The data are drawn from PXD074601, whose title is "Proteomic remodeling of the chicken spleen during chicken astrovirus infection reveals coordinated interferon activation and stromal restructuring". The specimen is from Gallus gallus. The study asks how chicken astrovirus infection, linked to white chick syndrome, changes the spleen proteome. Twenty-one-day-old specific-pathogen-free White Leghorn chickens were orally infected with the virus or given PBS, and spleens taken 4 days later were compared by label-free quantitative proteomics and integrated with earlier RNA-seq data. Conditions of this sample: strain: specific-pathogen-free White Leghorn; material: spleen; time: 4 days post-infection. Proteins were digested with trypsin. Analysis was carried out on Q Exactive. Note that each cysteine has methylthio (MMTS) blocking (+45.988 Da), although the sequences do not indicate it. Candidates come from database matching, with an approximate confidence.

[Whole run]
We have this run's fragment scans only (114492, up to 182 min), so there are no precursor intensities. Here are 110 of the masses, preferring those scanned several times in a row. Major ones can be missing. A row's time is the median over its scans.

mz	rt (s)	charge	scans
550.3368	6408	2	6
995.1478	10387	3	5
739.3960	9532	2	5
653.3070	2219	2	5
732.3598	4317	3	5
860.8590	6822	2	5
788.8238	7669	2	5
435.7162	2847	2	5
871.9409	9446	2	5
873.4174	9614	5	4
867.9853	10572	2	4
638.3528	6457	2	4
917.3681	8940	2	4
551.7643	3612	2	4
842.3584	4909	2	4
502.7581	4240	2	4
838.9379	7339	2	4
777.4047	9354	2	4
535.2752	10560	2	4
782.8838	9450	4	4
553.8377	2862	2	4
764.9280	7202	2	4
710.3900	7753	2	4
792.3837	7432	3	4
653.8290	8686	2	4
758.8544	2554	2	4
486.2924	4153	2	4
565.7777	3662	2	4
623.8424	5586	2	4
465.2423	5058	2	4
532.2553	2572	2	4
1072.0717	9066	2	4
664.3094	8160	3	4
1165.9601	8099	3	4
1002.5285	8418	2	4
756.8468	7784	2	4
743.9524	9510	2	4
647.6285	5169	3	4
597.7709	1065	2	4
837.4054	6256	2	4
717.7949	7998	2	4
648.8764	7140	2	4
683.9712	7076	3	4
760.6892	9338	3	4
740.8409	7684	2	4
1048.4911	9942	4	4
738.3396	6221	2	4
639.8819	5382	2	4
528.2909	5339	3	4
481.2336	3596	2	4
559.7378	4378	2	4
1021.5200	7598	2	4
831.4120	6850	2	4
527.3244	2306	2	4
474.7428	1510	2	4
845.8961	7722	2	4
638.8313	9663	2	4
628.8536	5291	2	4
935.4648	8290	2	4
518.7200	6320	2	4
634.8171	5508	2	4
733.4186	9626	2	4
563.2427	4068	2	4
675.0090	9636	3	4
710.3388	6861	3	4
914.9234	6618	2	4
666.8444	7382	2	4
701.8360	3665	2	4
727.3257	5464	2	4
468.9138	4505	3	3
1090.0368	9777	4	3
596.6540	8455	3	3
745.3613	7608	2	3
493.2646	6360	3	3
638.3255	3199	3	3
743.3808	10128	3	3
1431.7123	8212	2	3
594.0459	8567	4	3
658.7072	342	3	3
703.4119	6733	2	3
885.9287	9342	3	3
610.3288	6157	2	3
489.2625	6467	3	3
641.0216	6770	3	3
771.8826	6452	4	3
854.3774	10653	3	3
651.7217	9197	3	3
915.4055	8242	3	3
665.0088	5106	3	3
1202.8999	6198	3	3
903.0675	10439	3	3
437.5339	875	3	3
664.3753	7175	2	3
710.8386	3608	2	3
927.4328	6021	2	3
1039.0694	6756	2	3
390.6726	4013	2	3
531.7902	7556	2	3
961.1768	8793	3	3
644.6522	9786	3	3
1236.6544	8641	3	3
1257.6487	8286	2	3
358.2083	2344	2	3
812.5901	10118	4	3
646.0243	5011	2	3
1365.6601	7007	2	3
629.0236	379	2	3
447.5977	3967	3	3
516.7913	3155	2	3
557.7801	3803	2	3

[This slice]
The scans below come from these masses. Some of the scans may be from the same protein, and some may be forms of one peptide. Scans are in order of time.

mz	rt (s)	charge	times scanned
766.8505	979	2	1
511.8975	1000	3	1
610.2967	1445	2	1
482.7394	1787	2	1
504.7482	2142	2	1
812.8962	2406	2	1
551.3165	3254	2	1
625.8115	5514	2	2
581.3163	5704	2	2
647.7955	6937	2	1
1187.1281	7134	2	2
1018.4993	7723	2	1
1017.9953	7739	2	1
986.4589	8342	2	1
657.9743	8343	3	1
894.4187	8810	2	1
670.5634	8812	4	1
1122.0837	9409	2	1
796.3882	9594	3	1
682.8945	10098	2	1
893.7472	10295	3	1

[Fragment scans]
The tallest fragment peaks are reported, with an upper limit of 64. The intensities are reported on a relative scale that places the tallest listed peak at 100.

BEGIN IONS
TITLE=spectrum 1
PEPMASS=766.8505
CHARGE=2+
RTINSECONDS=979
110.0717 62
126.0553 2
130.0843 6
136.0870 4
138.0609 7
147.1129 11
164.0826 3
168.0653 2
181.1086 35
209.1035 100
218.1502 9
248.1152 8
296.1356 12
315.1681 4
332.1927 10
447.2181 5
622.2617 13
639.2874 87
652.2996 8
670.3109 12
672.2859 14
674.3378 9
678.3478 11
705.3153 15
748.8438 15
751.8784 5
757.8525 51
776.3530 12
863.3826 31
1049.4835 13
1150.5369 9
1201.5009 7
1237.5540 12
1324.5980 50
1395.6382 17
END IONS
Peak assignments: 147.1129 y1 +K, 218.1502 y2 +A, 332.1927 y3 +N, 447.2181 y4 +D, 705.3153 y7 +GSN, 776.3530 y8 +A, 863.3826 y9 +S, 1049.4835 y11 +SV, 1150.5369 y12 +T, 1237.5540 y13 +S, 1324.5980 y14 +S, 1395.6382 y15 +A, 209.1035 b2 +HA, 296.1356 b3 +S, 670.3109 b7, 1201.5009 b13, 130.0843 y1-NH3, 315.1681 y3-NH3, 652.2996 b7-H2O, 181.1086 a2, 757.8525 prec-H2O²⁺, 110.0717 imm. H
Peptide: HASSTSVSAGSNDNAK
Confidence: confident
From: Glutaredoxin-3 (GLRX3, A0A8V0X242)

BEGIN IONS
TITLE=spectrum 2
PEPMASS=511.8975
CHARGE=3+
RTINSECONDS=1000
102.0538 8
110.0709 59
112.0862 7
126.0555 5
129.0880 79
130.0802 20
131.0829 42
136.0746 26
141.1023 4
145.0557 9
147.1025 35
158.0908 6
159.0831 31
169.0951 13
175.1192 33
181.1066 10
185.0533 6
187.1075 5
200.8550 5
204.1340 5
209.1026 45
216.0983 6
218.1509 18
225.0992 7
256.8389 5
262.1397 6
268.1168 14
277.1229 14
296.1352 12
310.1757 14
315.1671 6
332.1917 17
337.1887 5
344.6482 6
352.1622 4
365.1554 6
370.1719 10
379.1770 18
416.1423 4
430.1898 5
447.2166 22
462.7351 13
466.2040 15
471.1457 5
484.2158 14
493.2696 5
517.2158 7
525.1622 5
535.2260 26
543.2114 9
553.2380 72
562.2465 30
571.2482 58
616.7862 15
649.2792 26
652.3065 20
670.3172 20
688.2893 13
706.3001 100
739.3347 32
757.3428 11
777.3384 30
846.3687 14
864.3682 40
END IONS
Against scan 1, this peptide measures about 0.98 Da heavier. Shared peaks include scan 1's b2, b3, b7, y2, y3 and y4. Shifted by that mass: that scan's y7 to 706.3001, y8 to 777.3384, y9 to 864.3682.
Peak assignments: 218.1509 y2 +AK, 332.1917 y3 +N, 447.2166 y4 +D, 562.2465 y5 +N[Deamidated], 649.2792 y6 +S, 706.3001 y7 +G, 777.3384 y8 +A, 864.3682 y9 +S, 209.1026 b2 +HA, 296.1352 b3 +S, 484.2158 b5 +ST, 571.2482 b6 +S, 670.3172 b7 +V, 757.3428 b8 +S, 379.1770 b8²⁺, 315.1671 y3-NH3, 430.1898 y4-NH3, 688.2893 y7-H2O, 344.6482 y7-H2O²⁺, 846.3687 y9-H2O, 365.1554 b4-H2O, 466.2040 b5-H2O, 553.2380 b6-H2O, 277.1229 b6-H2O²⁺, 652.3065 b7-H2O, 739.3347 b8-H2O, 370.1719 b8-H2O²⁺, 535.2260 b12-H2O²⁺, 181.1066 a2, 169.0951 internal-SV-H2O, 187.1075 internal-SV, 216.0983 internal-SAG, 416.1423 internal-N[Deamidated]DNA, 110.0709 imm. H
Peptide: HASSTSVSAGSN[Deamidated]DNAK
Confidence: confident
From: Glutaredoxin-3 (GLRX3, A0A8V0X242)

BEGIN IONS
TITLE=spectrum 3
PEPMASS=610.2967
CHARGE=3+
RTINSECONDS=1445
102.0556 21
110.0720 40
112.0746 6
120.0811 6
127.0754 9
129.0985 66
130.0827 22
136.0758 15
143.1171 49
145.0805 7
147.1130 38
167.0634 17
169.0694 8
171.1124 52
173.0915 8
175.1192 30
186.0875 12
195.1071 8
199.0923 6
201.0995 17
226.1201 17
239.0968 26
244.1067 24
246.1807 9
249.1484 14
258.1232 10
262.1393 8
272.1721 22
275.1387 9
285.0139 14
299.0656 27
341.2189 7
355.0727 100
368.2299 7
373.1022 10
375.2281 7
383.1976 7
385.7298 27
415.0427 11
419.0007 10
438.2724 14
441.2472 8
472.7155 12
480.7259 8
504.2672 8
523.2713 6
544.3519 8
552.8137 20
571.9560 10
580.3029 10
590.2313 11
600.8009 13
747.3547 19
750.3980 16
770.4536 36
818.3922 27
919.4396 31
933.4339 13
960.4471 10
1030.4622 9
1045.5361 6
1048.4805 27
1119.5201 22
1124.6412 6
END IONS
Peak assignments: nothing assigned
Peptide: none found

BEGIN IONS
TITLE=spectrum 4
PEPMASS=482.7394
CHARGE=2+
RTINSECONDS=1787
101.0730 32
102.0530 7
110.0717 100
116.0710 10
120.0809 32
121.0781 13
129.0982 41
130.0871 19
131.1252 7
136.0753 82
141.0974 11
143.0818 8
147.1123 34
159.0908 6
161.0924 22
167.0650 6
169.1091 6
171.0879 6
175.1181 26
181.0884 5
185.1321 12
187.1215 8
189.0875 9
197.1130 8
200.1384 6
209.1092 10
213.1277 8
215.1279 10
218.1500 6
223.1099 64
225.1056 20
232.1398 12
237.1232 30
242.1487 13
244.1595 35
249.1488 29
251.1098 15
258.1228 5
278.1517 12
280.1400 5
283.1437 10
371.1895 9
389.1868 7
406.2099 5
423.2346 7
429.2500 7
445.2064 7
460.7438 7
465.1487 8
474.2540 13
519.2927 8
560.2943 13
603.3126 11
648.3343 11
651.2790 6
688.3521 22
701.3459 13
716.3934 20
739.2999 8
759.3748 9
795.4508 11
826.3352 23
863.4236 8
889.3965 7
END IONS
Peak assignments: 147.1123 y1 +K, 278.1517 y2 +M, 406.2099 y3 +Q, 519.2927 y4 +I, 648.3343 y5 +E, 863.4236 y7 +SQ, 189.0875 b2 +TS, 130.0871 y1-NH3, 389.1868 y3-NH3, 161.0924 a2, 102.0530 imm. E
Peptide: TSQEIQMK
Confidence: leaning
Also possible: TSQELQMK [doubtful]
From: Phosphatidylinositol 3-kinase regulatory subunit alpha (PIK3R1, A0A3Q3ACS4)

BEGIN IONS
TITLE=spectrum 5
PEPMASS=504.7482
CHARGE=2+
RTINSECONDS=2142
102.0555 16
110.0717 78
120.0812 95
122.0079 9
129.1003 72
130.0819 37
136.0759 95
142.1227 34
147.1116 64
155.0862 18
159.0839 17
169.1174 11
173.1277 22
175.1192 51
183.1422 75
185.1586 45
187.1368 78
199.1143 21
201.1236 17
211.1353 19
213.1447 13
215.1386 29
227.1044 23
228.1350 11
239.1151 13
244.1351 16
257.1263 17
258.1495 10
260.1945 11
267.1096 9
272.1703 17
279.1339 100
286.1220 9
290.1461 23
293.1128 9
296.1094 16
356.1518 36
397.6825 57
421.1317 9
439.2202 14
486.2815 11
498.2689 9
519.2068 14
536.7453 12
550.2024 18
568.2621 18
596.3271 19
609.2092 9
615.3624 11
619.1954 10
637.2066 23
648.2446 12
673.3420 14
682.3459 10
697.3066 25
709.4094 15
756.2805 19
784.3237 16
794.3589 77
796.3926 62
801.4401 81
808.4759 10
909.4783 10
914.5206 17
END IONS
Peak assignments: 147.1116 y1 +K, 439.2202 y3 +YE, 568.2621 y4 +E, 697.3066 y5 +E, 794.3589 y6 +P, 397.6825 y6²⁺, 215.1386 b2 +IT, 258.1495 y2-H2O, 519.2068 internal-PEEY, 102.0555 imm. E, 136.0759 imm. Y
Peptide: ITPEEYEK
Confidence: fairly confident
From: NmrA-like family domain-containing protein 1 (NMRAL1, Q5ZID0)

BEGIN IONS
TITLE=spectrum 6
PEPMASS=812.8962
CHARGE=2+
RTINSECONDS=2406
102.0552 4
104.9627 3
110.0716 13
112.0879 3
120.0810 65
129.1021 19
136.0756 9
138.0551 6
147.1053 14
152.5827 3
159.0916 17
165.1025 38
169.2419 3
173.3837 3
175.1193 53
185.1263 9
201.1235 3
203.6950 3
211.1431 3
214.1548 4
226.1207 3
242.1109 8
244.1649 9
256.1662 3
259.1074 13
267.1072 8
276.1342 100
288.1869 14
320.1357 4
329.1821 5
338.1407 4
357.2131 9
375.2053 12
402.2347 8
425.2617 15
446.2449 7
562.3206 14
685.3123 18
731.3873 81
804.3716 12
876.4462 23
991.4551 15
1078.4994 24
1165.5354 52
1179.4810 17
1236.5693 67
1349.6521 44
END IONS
Peak assignments: 175.1193 y1 +R, 425.2617 y3 +HI, 562.3206 y4 +H, 876.4462 y7 +NAE, 1078.4994 y9 +SD, 1165.5354 y10 +S, 1236.5693 y11 +A, 1349.6521 y12 +I, 276.1342 b2 +FQ, 259.1074 b2-NH3, 804.3716 prec-NH3²⁺, 185.1263 internal-IA, 267.1072 internal-EH, 102.0552 imm. E, 110.0716 imm. H, 112.0879 imm. R-NH3, 120.0810 imm. F
Peptide: FQIASSDNAEHHIR
Confidence: confident
From: Phosphatidylinositol 3-kinase regulatory subunit alpha (PIK3R1, A0A3Q3ACS4)

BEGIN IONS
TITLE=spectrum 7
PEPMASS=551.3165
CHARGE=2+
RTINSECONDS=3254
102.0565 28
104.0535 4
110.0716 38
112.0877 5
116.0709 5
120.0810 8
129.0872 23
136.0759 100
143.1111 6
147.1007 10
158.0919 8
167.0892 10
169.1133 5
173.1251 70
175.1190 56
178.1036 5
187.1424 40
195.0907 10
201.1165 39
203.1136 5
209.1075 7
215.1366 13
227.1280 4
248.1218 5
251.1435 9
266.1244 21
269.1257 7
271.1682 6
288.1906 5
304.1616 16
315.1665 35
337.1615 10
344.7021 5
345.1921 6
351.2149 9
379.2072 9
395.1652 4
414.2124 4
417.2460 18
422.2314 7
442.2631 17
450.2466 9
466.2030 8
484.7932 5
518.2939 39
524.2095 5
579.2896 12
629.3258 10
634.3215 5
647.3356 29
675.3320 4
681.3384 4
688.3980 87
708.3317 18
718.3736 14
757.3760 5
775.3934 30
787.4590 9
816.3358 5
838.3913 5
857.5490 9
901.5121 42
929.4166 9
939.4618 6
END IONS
Peak assignments: 175.1190 y1 +R, 688.3980 y6, 344.7021 y6²⁺, 787.4590 y7 +V, 901.5121 y8 +N, 315.1665 b3 +TVN, 158.0919 y1-NH3, 112.0877 imm. R-NH3
Peptide: TVNVPTTTIR
Confidence: leaning
From: a variant or close relative of NmrA-like family domain-containing protein 1 (NMRAL1, Q5ZID0), if the peptide is right

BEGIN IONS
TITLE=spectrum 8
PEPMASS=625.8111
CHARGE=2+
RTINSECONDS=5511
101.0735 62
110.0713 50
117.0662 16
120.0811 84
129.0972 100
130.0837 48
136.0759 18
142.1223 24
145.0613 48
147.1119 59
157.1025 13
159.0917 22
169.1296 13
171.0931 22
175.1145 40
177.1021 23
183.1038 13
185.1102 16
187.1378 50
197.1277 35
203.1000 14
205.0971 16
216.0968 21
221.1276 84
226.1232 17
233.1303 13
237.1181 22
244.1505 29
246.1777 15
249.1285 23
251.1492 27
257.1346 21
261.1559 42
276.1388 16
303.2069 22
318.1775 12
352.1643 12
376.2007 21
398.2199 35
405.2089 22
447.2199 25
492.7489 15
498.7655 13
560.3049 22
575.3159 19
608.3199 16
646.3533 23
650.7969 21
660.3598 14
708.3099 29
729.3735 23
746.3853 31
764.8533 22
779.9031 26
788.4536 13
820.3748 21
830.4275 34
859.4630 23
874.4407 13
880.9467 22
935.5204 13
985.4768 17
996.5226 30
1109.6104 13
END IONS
Peak assignments: 147.1119 y1 +K, 261.1559 y2 +N, 447.2199 y4 +AD, 560.3049 y5 +L, 746.3853 y6 +W, 874.4407 y7 +Q, 130.0837 y1-NH3, 985.4768 y8-NH3, 492.7489 y8-H2O²⁺, 221.1276 a2, 120.0811 imm. F, 159.0917 imm. W
Peptide: TFQQWLADNK
Confidence: confident
From: NmrA-like family domain-containing protein 1 (NMRAL1, Q5ZID0)

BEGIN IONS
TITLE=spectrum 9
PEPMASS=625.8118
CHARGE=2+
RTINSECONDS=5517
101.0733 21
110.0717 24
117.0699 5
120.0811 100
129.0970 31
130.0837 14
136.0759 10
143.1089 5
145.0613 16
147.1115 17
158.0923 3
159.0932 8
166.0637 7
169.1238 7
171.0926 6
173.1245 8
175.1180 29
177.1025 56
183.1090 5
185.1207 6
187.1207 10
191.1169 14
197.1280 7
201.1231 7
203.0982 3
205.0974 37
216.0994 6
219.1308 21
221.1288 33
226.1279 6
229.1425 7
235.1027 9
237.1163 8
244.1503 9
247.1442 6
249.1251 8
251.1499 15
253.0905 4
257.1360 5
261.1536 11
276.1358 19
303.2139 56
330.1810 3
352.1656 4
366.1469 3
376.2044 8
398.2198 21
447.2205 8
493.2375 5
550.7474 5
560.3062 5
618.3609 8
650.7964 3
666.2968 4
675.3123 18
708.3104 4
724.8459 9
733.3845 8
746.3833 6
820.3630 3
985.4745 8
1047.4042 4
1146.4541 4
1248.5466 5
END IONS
Same precursor as scan 8 and at about the same time. The peaks in common include that scan's y1, y2, y4, y5 and y6.
Peak assignments: 147.1115 y1 +K, 261.1536 y2 +N, 447.2205 y4 +AD, 560.3062 y5 +L, 746.3833 y6 +W, 249.1251 b2 +TF, 130.0837 y1-NH3, 985.4745 y8-NH3, 493.2375 y8-NH3²⁺, 221.1288 a2, 120.0811 imm. F, 159.0932 imm. W
Peptide: TFQQWLADNK
Confidence: confident
From: NmrA-like family domain-containing protein 1 (NMRAL1, Q5ZID0)

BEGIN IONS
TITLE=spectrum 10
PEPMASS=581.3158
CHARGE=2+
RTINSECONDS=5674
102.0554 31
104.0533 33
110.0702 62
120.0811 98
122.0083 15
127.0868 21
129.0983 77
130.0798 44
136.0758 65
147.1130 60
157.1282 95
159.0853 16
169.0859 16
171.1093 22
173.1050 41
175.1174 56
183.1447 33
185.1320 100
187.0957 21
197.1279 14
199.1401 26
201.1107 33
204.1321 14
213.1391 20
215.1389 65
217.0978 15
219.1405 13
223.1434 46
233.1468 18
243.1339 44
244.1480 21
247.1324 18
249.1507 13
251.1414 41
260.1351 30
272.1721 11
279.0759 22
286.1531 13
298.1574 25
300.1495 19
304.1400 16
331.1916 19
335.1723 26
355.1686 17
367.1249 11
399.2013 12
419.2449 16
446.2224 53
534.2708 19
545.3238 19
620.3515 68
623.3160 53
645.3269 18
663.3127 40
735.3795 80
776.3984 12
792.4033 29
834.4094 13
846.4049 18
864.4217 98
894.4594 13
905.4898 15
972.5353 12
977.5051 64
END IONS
Peak assignments: 175.1174 y1 +R, 620.3515 y6, 735.3795 y7 +D, 864.4217 y8 +E, 977.5051 y9 +L, 846.4049 y8-H2O, 102.0554 imm. E, 120.0811 imm. F
Peptide: ALLEDGAFAVR
Confidence: confident
From: NmrA-like family domain-containing protein 1 (NMRAL1, Q5ZID0)

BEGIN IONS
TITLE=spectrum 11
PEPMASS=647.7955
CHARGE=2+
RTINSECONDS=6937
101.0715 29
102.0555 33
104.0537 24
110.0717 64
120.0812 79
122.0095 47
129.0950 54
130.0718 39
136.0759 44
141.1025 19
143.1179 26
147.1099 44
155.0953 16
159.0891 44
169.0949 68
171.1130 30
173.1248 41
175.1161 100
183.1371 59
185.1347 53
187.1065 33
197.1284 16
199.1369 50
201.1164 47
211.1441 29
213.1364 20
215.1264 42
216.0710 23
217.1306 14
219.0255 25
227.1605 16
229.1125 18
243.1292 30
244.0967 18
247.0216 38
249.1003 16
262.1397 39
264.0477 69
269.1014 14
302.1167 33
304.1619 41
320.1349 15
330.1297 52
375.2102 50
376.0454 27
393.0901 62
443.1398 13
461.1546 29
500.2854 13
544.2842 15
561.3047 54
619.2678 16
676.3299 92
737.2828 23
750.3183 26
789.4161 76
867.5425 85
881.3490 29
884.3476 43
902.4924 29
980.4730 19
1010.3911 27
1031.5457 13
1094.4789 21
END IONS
Peak assignments: 175.1161 y1 +R, 304.1619 y2 +E, 619.2678 y5 +EAD, 881.3490 y7 +MM, 1010.3911 y8 +E, 171.1130 b2 +GL, 544.2842 b5 +LEM, 143.1179 a2, 102.0555 imm. E, 104.0537 imm. M
Peptide: GLLEMMEADER isolated at M+1
Confidence: fairly confident
From: PPFIA binding protein 1 (PPFIBP1, A0A8V0YIL8)

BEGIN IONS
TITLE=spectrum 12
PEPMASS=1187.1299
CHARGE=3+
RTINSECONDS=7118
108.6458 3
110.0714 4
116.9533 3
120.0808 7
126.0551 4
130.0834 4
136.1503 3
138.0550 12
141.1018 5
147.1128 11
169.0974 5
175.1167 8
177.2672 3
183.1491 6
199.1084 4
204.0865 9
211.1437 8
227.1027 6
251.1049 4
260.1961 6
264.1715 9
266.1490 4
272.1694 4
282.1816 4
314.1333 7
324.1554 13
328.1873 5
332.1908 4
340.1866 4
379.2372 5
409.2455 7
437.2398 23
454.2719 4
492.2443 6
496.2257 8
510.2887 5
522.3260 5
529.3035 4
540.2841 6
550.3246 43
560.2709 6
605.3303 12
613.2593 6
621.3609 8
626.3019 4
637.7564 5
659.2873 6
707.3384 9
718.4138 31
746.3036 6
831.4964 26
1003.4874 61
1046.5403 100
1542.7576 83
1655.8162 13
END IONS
Peak assignments: nothing assigned
Peptide: none found

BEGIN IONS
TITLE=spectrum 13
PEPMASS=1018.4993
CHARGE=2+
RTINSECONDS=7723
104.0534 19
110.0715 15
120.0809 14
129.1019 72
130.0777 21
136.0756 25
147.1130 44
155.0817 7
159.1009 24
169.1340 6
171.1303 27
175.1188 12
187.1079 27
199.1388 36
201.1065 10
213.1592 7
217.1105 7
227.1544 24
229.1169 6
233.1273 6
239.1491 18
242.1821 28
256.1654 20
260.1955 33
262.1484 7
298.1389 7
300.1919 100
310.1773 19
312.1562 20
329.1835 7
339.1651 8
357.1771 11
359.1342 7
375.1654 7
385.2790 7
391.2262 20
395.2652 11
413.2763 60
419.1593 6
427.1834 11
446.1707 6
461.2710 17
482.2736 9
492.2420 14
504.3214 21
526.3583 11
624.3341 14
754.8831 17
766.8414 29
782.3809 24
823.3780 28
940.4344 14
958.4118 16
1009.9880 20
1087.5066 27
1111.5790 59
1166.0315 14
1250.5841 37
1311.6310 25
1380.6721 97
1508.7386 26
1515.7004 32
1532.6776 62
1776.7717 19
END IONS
Peak assignments: 147.1130 y1 +K, 260.1955 y2 +L, 461.2710 y4 +NS, 624.3341 y5 +Y, 1111.5790 y9, 357.1771 b4, 129.1019 y1-H2O, 339.1651 b4-H2O, 329.1835 a4, 120.0809 imm. F, 136.0756 imm. Y
Peptide: TPTGYGFAEPYNLYNSLK isolated at M+1
Confidence: fairly confident
From: Phosphatidylinositol 3-kinase regulatory subunit alpha (PIK3R1, A0A3Q3ACS4)

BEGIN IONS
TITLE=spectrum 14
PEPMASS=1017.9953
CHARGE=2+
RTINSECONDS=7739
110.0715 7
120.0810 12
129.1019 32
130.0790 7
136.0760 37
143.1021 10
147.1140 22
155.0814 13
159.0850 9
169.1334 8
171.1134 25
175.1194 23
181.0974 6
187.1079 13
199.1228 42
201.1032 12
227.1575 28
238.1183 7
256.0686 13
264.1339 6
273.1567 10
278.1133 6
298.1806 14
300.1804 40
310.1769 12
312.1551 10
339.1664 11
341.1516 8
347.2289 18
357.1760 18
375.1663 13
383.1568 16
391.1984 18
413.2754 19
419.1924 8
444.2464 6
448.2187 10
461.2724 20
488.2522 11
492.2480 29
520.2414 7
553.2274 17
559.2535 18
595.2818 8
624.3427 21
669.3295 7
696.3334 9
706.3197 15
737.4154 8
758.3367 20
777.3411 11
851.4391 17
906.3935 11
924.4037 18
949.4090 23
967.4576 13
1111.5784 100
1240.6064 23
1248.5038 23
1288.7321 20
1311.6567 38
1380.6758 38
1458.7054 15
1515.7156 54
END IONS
Peak assignments: 147.1140 y1 +K, 347.2289 y3 +SL, 461.2724 y4 +N, 624.3427 y5 +Y, 737.4154 y6 +L, 1111.5784 y9 +PYN, 1240.6064 y10 +E, 1311.6567 y11 +A, 1458.7054 y12 +F, 967.4576 y17²⁺, 357.1760 b4, 520.2414 b5 +Y, 924.4037 b9, 129.1019 y1-H2O, 444.2464 y4-NH3, 181.0974 b2-H2O, 339.1664 b4-H2O, 559.2535 b6-H2O, 706.3197 b7-H2O, 777.3411 b8-H2O, 906.3935 b9-H2O, 171.1134 a2, 492.2480 a5, 278.1133 internal-YN, 375.1663 internal-PYN, 391.1984 internal-YNL, 419.1924 internal-PTGY, 488.2522 internal-PYNL, 120.0810 imm. F, 136.0760 imm. Y
Peptide: TPTGYGFAEPYNLYNSLK
Confidence: confident
From: Phosphatidylinositol 3-kinase regulatory subunit alpha (PIK3R1, A0A3Q3ACS4)

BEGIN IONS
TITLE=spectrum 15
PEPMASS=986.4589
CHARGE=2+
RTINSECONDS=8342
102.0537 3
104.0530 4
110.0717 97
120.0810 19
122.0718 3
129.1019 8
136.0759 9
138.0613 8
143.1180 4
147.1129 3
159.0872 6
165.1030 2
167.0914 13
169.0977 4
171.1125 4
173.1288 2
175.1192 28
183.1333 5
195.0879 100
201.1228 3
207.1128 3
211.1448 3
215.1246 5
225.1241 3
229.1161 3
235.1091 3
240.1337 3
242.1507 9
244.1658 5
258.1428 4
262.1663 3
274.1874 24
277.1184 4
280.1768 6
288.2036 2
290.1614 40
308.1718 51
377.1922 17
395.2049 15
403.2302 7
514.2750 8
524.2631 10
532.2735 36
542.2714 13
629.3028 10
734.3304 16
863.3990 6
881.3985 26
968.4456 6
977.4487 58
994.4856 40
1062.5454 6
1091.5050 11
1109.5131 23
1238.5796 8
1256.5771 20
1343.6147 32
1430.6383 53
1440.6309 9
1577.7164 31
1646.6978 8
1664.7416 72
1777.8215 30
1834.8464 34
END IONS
Peak assignments: 175.1192 y1 +R, 274.1874 y2 +V, 403.2302 y3 +E, 532.2735 y4 +E, 734.3304 y6 +SD, 881.3985 y7 +F, 994.4856 y8 +I, 1109.5131 y9 +D, 1256.5771 y10 +F, 1343.6147 y11 +S, 1430.6383 y12 +S, 1577.7164 y13 +F, 1664.7416 y14 +S, 1777.8215 y15 +I, 1834.8464 y16 +G, 195.0879 b2 +HG, 308.1718 b3 +I, 395.2049 b4 +S, 542.2714 b5 +F, 629.3028 b6 +S, 863.3990 b8 +SF, 1091.5050 b10 +DI, 1238.5796 b11 +F, 1440.6309 b13 +SD, 290.1614 b3-H2O, 377.1922 b4-H2O, 524.2631 b5-H2O, 167.0914 a2, 280.1768 a3, 514.2750 a5, 977.4487 prec-H2O²⁺, 143.1180 internal-GI-CO, 171.1125 internal-GI, 173.1288 internal-IS-CO, 201.1228 internal-IS, 207.1128 internal-SF-CO, 229.1161 internal-DI, 235.1091 internal-SF, 240.1337 internal-GIS-H2O, 258.1428 internal-GIS, 102.0537 imm. E, 110.0717 imm. H, 120.0810 imm. F
Peptide: HGISFSSFDIFSDEEVR
Confidence: confident
From: Glutaredoxin-3 (GLRX3, A0A8V0X242)

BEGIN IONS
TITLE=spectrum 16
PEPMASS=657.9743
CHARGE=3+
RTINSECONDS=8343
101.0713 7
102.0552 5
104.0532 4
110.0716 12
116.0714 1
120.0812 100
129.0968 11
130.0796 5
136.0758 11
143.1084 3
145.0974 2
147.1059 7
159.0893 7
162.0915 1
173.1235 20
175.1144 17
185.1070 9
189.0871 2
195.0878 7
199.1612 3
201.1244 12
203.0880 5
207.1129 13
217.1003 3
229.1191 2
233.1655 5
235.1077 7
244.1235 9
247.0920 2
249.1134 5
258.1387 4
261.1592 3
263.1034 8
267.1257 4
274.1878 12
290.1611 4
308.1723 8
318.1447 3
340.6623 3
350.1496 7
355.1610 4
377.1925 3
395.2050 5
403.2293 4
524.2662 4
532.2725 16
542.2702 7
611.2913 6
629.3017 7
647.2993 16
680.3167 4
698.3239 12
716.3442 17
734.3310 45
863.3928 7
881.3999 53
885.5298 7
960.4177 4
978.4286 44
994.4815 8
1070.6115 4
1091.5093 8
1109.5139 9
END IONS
Same neutral mass as scan 15, at another charge and at about the same time. The peaks in common include that scan's b10, y2, y3, y4, y6, y7, y8 and y9.
Peak assignments: 274.1878 y2 +VR, 403.2293 y3 +E, 532.2725 y4 +E, 647.2993 y5 +D, 734.3310 y6 +S, 881.3999 y7 +F, 994.4815 y8 +I, 1109.5139 y9 +D, 195.0878 b2 +HG, 308.1723 b3 +I, 395.2050 b4 +S, 542.2702 b5 +F, 629.3017 b6 +S, 716.3442 b7 +S, 863.3928 b8 +F, 978.4286 b9 +D, 1091.5093 b10 +I, 290.1611 b3-H2O, 377.1925 b4-H2O, 524.2662 b5-H2O, 611.2913 b6-H2O, 698.3239 b7-H2O, 960.4177 b9-H2O, 201.1244 internal-IS, 207.1129 internal-SF-CO, 229.1191 internal-DI, 233.1655 internal-IF-CO, 235.1077 internal-SF, 261.1592 internal-IF, 263.1034 internal-FD, 102.0552 imm. E, 110.0716 imm. H, 120.0812 imm. F
Peptide: HGISFSSFDIFSDEEVR
Confidence: confident
From: Glutaredoxin-3 (GLRX3, A0A8V0X242)

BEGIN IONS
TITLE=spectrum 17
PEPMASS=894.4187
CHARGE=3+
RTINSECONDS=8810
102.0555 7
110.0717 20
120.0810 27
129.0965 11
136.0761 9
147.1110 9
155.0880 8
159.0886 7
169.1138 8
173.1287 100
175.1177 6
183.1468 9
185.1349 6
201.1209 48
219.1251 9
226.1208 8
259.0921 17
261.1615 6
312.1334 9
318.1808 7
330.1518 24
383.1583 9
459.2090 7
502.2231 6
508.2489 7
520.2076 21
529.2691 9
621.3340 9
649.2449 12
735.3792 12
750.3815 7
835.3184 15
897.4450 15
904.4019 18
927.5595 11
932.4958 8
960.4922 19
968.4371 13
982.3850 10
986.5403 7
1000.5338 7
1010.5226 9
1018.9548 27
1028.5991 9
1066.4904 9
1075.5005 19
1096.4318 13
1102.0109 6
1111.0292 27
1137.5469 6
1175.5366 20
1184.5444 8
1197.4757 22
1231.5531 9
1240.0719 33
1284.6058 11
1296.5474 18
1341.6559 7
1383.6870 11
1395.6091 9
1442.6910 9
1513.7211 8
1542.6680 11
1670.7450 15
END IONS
Peak assignments: 147.1110 y1 +K, 520.2076 y4 +HCS, 649.2449 y5 +E, 835.3184 y6 +W, 982.3850 y7 +F, 1096.4318 y8 +N, 1197.4757 y9 +T, 1296.5474 y10 +V, 1395.6091 y11 +V, 1542.6680 y12 +F, 1670.7450 y14 +GA, 904.4019 y15²⁺ +H, 968.4371 y17²⁺ +GA, 1018.9548 y18²⁺ +T, 1075.5005 y19²⁺ +L, 1111.0292 y20²⁺ +A, 1175.5366 y21²⁺ +E, 1240.0719 y22²⁺ +E, 201.1209 b2 +SL, 459.2090 b4 +EE, 1137.5469 b12, 1284.6058 b13 +F, 1383.6870 b14 +V, 1066.4904 y19-H2O²⁺, 1102.0109 y20-H2O²⁺, 1231.5531 y22-NH3²⁺, 173.1287 a2, 259.0921 internal-EE, 318.1808 internal-AFV, 102.0555 imm. E, 110.0717 imm. H, 120.0810 imm. F
Peptide: SLEEALTGAHGAFVVTNFWEHCSK isolated at M+2
Confidence: confident
From: NmrA-like family domain-containing protein 1 (NMRAL1, Q5ZID0)

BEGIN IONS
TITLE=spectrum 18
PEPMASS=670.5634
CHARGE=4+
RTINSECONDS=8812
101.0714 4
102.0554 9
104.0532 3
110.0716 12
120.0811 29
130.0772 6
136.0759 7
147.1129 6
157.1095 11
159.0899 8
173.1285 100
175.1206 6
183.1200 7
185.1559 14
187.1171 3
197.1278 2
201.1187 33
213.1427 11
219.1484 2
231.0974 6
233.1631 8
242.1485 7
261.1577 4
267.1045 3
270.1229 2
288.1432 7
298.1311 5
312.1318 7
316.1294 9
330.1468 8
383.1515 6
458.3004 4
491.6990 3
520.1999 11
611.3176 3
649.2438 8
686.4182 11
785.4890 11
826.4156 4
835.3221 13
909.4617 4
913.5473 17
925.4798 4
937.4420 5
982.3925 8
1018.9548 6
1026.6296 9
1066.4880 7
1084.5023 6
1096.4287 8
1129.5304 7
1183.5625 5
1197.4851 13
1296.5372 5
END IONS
Peak assignments: 147.1129 y1 +K, 520.1999 y4 +HCS, 649.2438 y5 +E, 835.3221 y6 +W, 982.3925 y7 +F, 491.6990 y7²⁺, 1096.4287 y8 +N, 1197.4851 y9 +T, 1296.5372 y10 +V, 1018.9548 y18²⁺, 1066.4880 y19-H2O²⁺, 173.1285 a2, 316.1294 internal-WE, 102.0554 imm. E, 110.0716 imm. H, 120.0811 imm. F, 159.0899 imm. W
Peptide: SLEEALTGAHGAFVVTNFWEHCSK
Confidence: fairly confident
From: NmrA-like family domain-containing protein 1 (NMRAL1, Q5ZID0)

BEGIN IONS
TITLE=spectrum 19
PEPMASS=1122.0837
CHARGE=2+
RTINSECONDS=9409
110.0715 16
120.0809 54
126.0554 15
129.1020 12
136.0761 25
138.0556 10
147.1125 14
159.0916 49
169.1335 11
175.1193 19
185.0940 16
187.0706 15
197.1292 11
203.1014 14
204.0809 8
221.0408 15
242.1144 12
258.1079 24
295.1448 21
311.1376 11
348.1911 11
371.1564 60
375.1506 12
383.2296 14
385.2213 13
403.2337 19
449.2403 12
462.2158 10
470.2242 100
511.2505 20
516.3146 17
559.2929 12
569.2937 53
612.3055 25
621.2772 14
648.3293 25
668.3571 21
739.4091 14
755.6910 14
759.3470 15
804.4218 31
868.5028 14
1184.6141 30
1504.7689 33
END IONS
Peak assignments: 147.1125 y1 +K, 403.2337 y3 +QQ, 516.3146 y4 +L, 1504.7689 y13, 185.0940 b2 +[Acetyl]-AA, 242.1144 b3 +G, 371.1564 b4 +E, 470.2242 b5 +V, 569.2937 b6 +V, 668.3571 b7 +V, 739.4091 b8 +A, 129.1020 y1-H2O, 385.2213 y3-H2O, 868.5028 y7-NH3, 187.0706 internal-GE, 258.1079 internal-EQ, 120.0809 imm. F
Peptide: [Acetyl]-AAGEVVVAGSAEQFQQLLQQK
Confidence: confident
From: Glutaredoxin-3 (GLRX3, A0A8V0X242)

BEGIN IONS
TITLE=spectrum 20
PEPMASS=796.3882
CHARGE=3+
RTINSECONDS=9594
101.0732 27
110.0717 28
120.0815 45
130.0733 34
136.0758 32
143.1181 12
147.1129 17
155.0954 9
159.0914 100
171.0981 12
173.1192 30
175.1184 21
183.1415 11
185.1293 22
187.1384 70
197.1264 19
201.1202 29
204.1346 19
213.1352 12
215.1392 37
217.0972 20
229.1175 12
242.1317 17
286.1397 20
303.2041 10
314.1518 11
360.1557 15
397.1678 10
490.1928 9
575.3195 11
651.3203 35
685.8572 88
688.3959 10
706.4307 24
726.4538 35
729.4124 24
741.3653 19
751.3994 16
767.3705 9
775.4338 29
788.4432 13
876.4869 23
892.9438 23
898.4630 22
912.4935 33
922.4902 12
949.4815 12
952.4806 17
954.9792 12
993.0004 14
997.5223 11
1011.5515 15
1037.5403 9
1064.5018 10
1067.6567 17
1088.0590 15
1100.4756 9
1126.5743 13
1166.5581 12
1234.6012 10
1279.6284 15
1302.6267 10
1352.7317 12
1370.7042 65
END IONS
Peak assignments: 175.1184 y1 +R, 575.3195 y5, 688.3959 y6 +L, 775.4338 y7 +S, 912.4935 y8 +H, 1011.5515 y9 +V, 1126.5743 y10 +D, 1370.7042 y12 +PF, 685.8572 y12²⁺, 892.9438 y16²⁺, 949.4815 y17²⁺ +L, 993.0004 y18²⁺ +S, 490.1928 b4, 741.3653 y13-H2O²⁺, 286.1397 internal-LGD, 360.1557 internal-PFD, 110.0717 imm. H, 120.0815 imm. F, 159.0914 imm. W
Peptide: TDWSLGDLEPFDVHSLSEALR
Confidence: confident
From: a variant or close relative of Phosphatidylinositol 3-kinase regulatory subunit alpha (PIK3R1, A0A3Q3ACS4)

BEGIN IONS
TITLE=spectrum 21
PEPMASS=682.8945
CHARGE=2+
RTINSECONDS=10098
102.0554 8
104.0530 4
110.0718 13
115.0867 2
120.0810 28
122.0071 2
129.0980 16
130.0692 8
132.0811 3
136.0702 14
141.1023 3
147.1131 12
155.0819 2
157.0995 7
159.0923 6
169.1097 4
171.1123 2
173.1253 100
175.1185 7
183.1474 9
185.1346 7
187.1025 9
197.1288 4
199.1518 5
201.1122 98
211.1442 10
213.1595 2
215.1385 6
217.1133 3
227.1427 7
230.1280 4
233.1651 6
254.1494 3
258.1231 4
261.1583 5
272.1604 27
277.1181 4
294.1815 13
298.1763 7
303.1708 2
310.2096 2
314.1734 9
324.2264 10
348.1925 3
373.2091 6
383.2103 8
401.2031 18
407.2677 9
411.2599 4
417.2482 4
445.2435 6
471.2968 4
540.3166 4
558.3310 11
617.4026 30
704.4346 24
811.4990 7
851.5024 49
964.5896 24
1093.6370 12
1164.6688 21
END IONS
Peak assignments: 147.1131 y1 +K, 294.1815 y2 +F, 407.2677 y3 +L, 617.4026 y5 +PL, 704.4346 y6 +S, 851.5024 y7 +F, 964.5896 y8 +I, 1093.6370 y9 +E, 1164.6688 y10 +A, 272.1604 b3 +SLA, 401.2031 b4 +E, 417.2482 y7-H2O²⁺, 254.1494 b3-H2O, 373.2091 a4, 183.1474 internal-PL-CO, 211.1442 internal-PL, 233.1651 internal-IF-CO, 261.1583 internal-IF, 298.1763 internal-SPL, 314.1734 internal-LAE, 324.2264 internal-PLL, 348.1925 internal-IFS, 411.2599 internal-SPLL, 445.2435 internal-IFSP, 471.2968 internal-PLLF, 102.0554 imm. E, 120.0810 imm. F
Peptide: SLAEIFSPLLFK
Confidence: confident
From: Phosphatidylinositol 3-kinase regulatory subunit alpha (PIK3R1, A0A3Q3ACS4)

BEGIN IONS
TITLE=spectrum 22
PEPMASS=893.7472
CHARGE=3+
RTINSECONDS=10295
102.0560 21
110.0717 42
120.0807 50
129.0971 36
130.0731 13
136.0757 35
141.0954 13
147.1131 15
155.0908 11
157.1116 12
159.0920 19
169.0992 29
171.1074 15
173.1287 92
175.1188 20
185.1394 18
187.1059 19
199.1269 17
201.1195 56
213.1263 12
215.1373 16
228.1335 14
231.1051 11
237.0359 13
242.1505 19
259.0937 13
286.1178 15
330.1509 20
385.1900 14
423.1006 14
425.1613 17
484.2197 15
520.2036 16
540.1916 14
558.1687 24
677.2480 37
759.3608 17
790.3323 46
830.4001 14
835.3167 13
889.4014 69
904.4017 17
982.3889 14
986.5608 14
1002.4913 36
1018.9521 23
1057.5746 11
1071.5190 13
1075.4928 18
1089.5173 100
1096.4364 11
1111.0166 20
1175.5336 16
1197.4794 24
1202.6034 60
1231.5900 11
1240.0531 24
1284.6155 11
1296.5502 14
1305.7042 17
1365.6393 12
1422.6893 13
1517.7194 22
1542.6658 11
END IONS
The same neutral mass as scan 18, at another charge, but 25 min later. Recurring here: that scan's y1, y4, y6, y7, y8, y9, y10 and y18²⁺.
Peak assignments: 147.1131 y1 +K, 520.2036 y4 +HCS, 835.3167 y6 +WE, 982.3889 y7 +F, 1096.4364 y8 +N, 1197.4794 y9 +T, 1296.5502 y10 +V, 1542.6658 y12 +FV, 904.4017 y15²⁺ +HGA, 1018.9521 y18²⁺ +TGA, 1075.4928 y19²⁺ +L, 1111.0166 y20²⁺ +A, 1175.5336 y21²⁺ +E, 1240.0531 y22²⁺ +E, 201.1195 b2 +SL, 1284.6155 b13, 1071.5190 b20-H2O²⁺, 173.1287 a2, 102.0560 imm. E, 110.0717 imm. H, 120.0807 imm. F, 159.0920 imm. W
Peptide: SLEEALTGAHGAFVVTNFWEHCSK
Confidence: confident
From: NmrA-like family domain-containing protein 1 (NMRAL1, Q5ZID0)

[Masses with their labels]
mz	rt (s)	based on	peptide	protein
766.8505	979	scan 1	HASSTSVSAGSNDNAK	GLRX3
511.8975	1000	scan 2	HASSTSVSAGSN[Deamidated]DNAK	GLRX3
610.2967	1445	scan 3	unknown	-
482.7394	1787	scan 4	TSQEIQMK (I or L uncertain)	PIK3R1
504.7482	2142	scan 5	ITPEEYEK	NMRAL1
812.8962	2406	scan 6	FQIASSDNAEHHIR	PIK3R1
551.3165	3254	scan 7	TVNVPTTTIR (uncertain)	a variant or close relative of NMRAL1, if the peptide is right
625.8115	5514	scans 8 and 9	TFQQWLADNK	NMRAL1
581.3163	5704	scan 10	ALLEDGAFAVR	NMRAL1
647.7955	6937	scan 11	GLLEMMEADER isolated at M+1	PPFIBP1
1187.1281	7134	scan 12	unknown	-
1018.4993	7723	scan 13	TPTGYGFAEPYNLYNSLK isolated at M+1	PIK3R1
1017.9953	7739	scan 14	TPTGYGFAEPYNLYNSLK	PIK3R1
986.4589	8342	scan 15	HGISFSSFDIFSDEEVR	GLRX3
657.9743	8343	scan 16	HGISFSSFDIFSDEEVR	GLRX3
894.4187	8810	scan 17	SLEEALTGAHGAFVVTNFWEHCSK isolated at M+2	NMRAL1
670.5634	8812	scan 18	SLEEALTGAHGAFVVTNFWEHCSK	NMRAL1
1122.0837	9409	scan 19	[Acetyl]-AAGEVVVAGSAEQFQQLLQQK	GLRX3
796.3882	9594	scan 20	TDWSLGDLEPFDVHSLSEALR	a variant or close relative of PIK3R1
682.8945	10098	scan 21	SLAEIFSPLLFK	PIK3R1
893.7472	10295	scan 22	SLEEALTGAHGAFVVTNFWEHCSK	NMRAL1

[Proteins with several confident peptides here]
- Scans 1, 2, 15, 16 and 19: 3 peptides of Glutaredoxin-3 (GLRX3, A0A8V0X242). These scans cover residues 2-22, 108-123 and 165-181 of its 328 residues.
- Scans 4, 6, 13, 14, 20 and 21: 5 peptides of Phosphatidylinositol 3-kinase regulatory subunit alpha (PIK3R1, A0A3Q3ACS4) or of its close relatives.
- Scans 5, 8, 9, 10, 17, 18 and 22: 4 peptides of NmrA-like family domain-containing protein 1 (NMRAL1, Q5ZID0). These scans cover residues 23-33, 64-87, 241-248 and 284-293 of its 296 residues. Scan 7 may belong here too.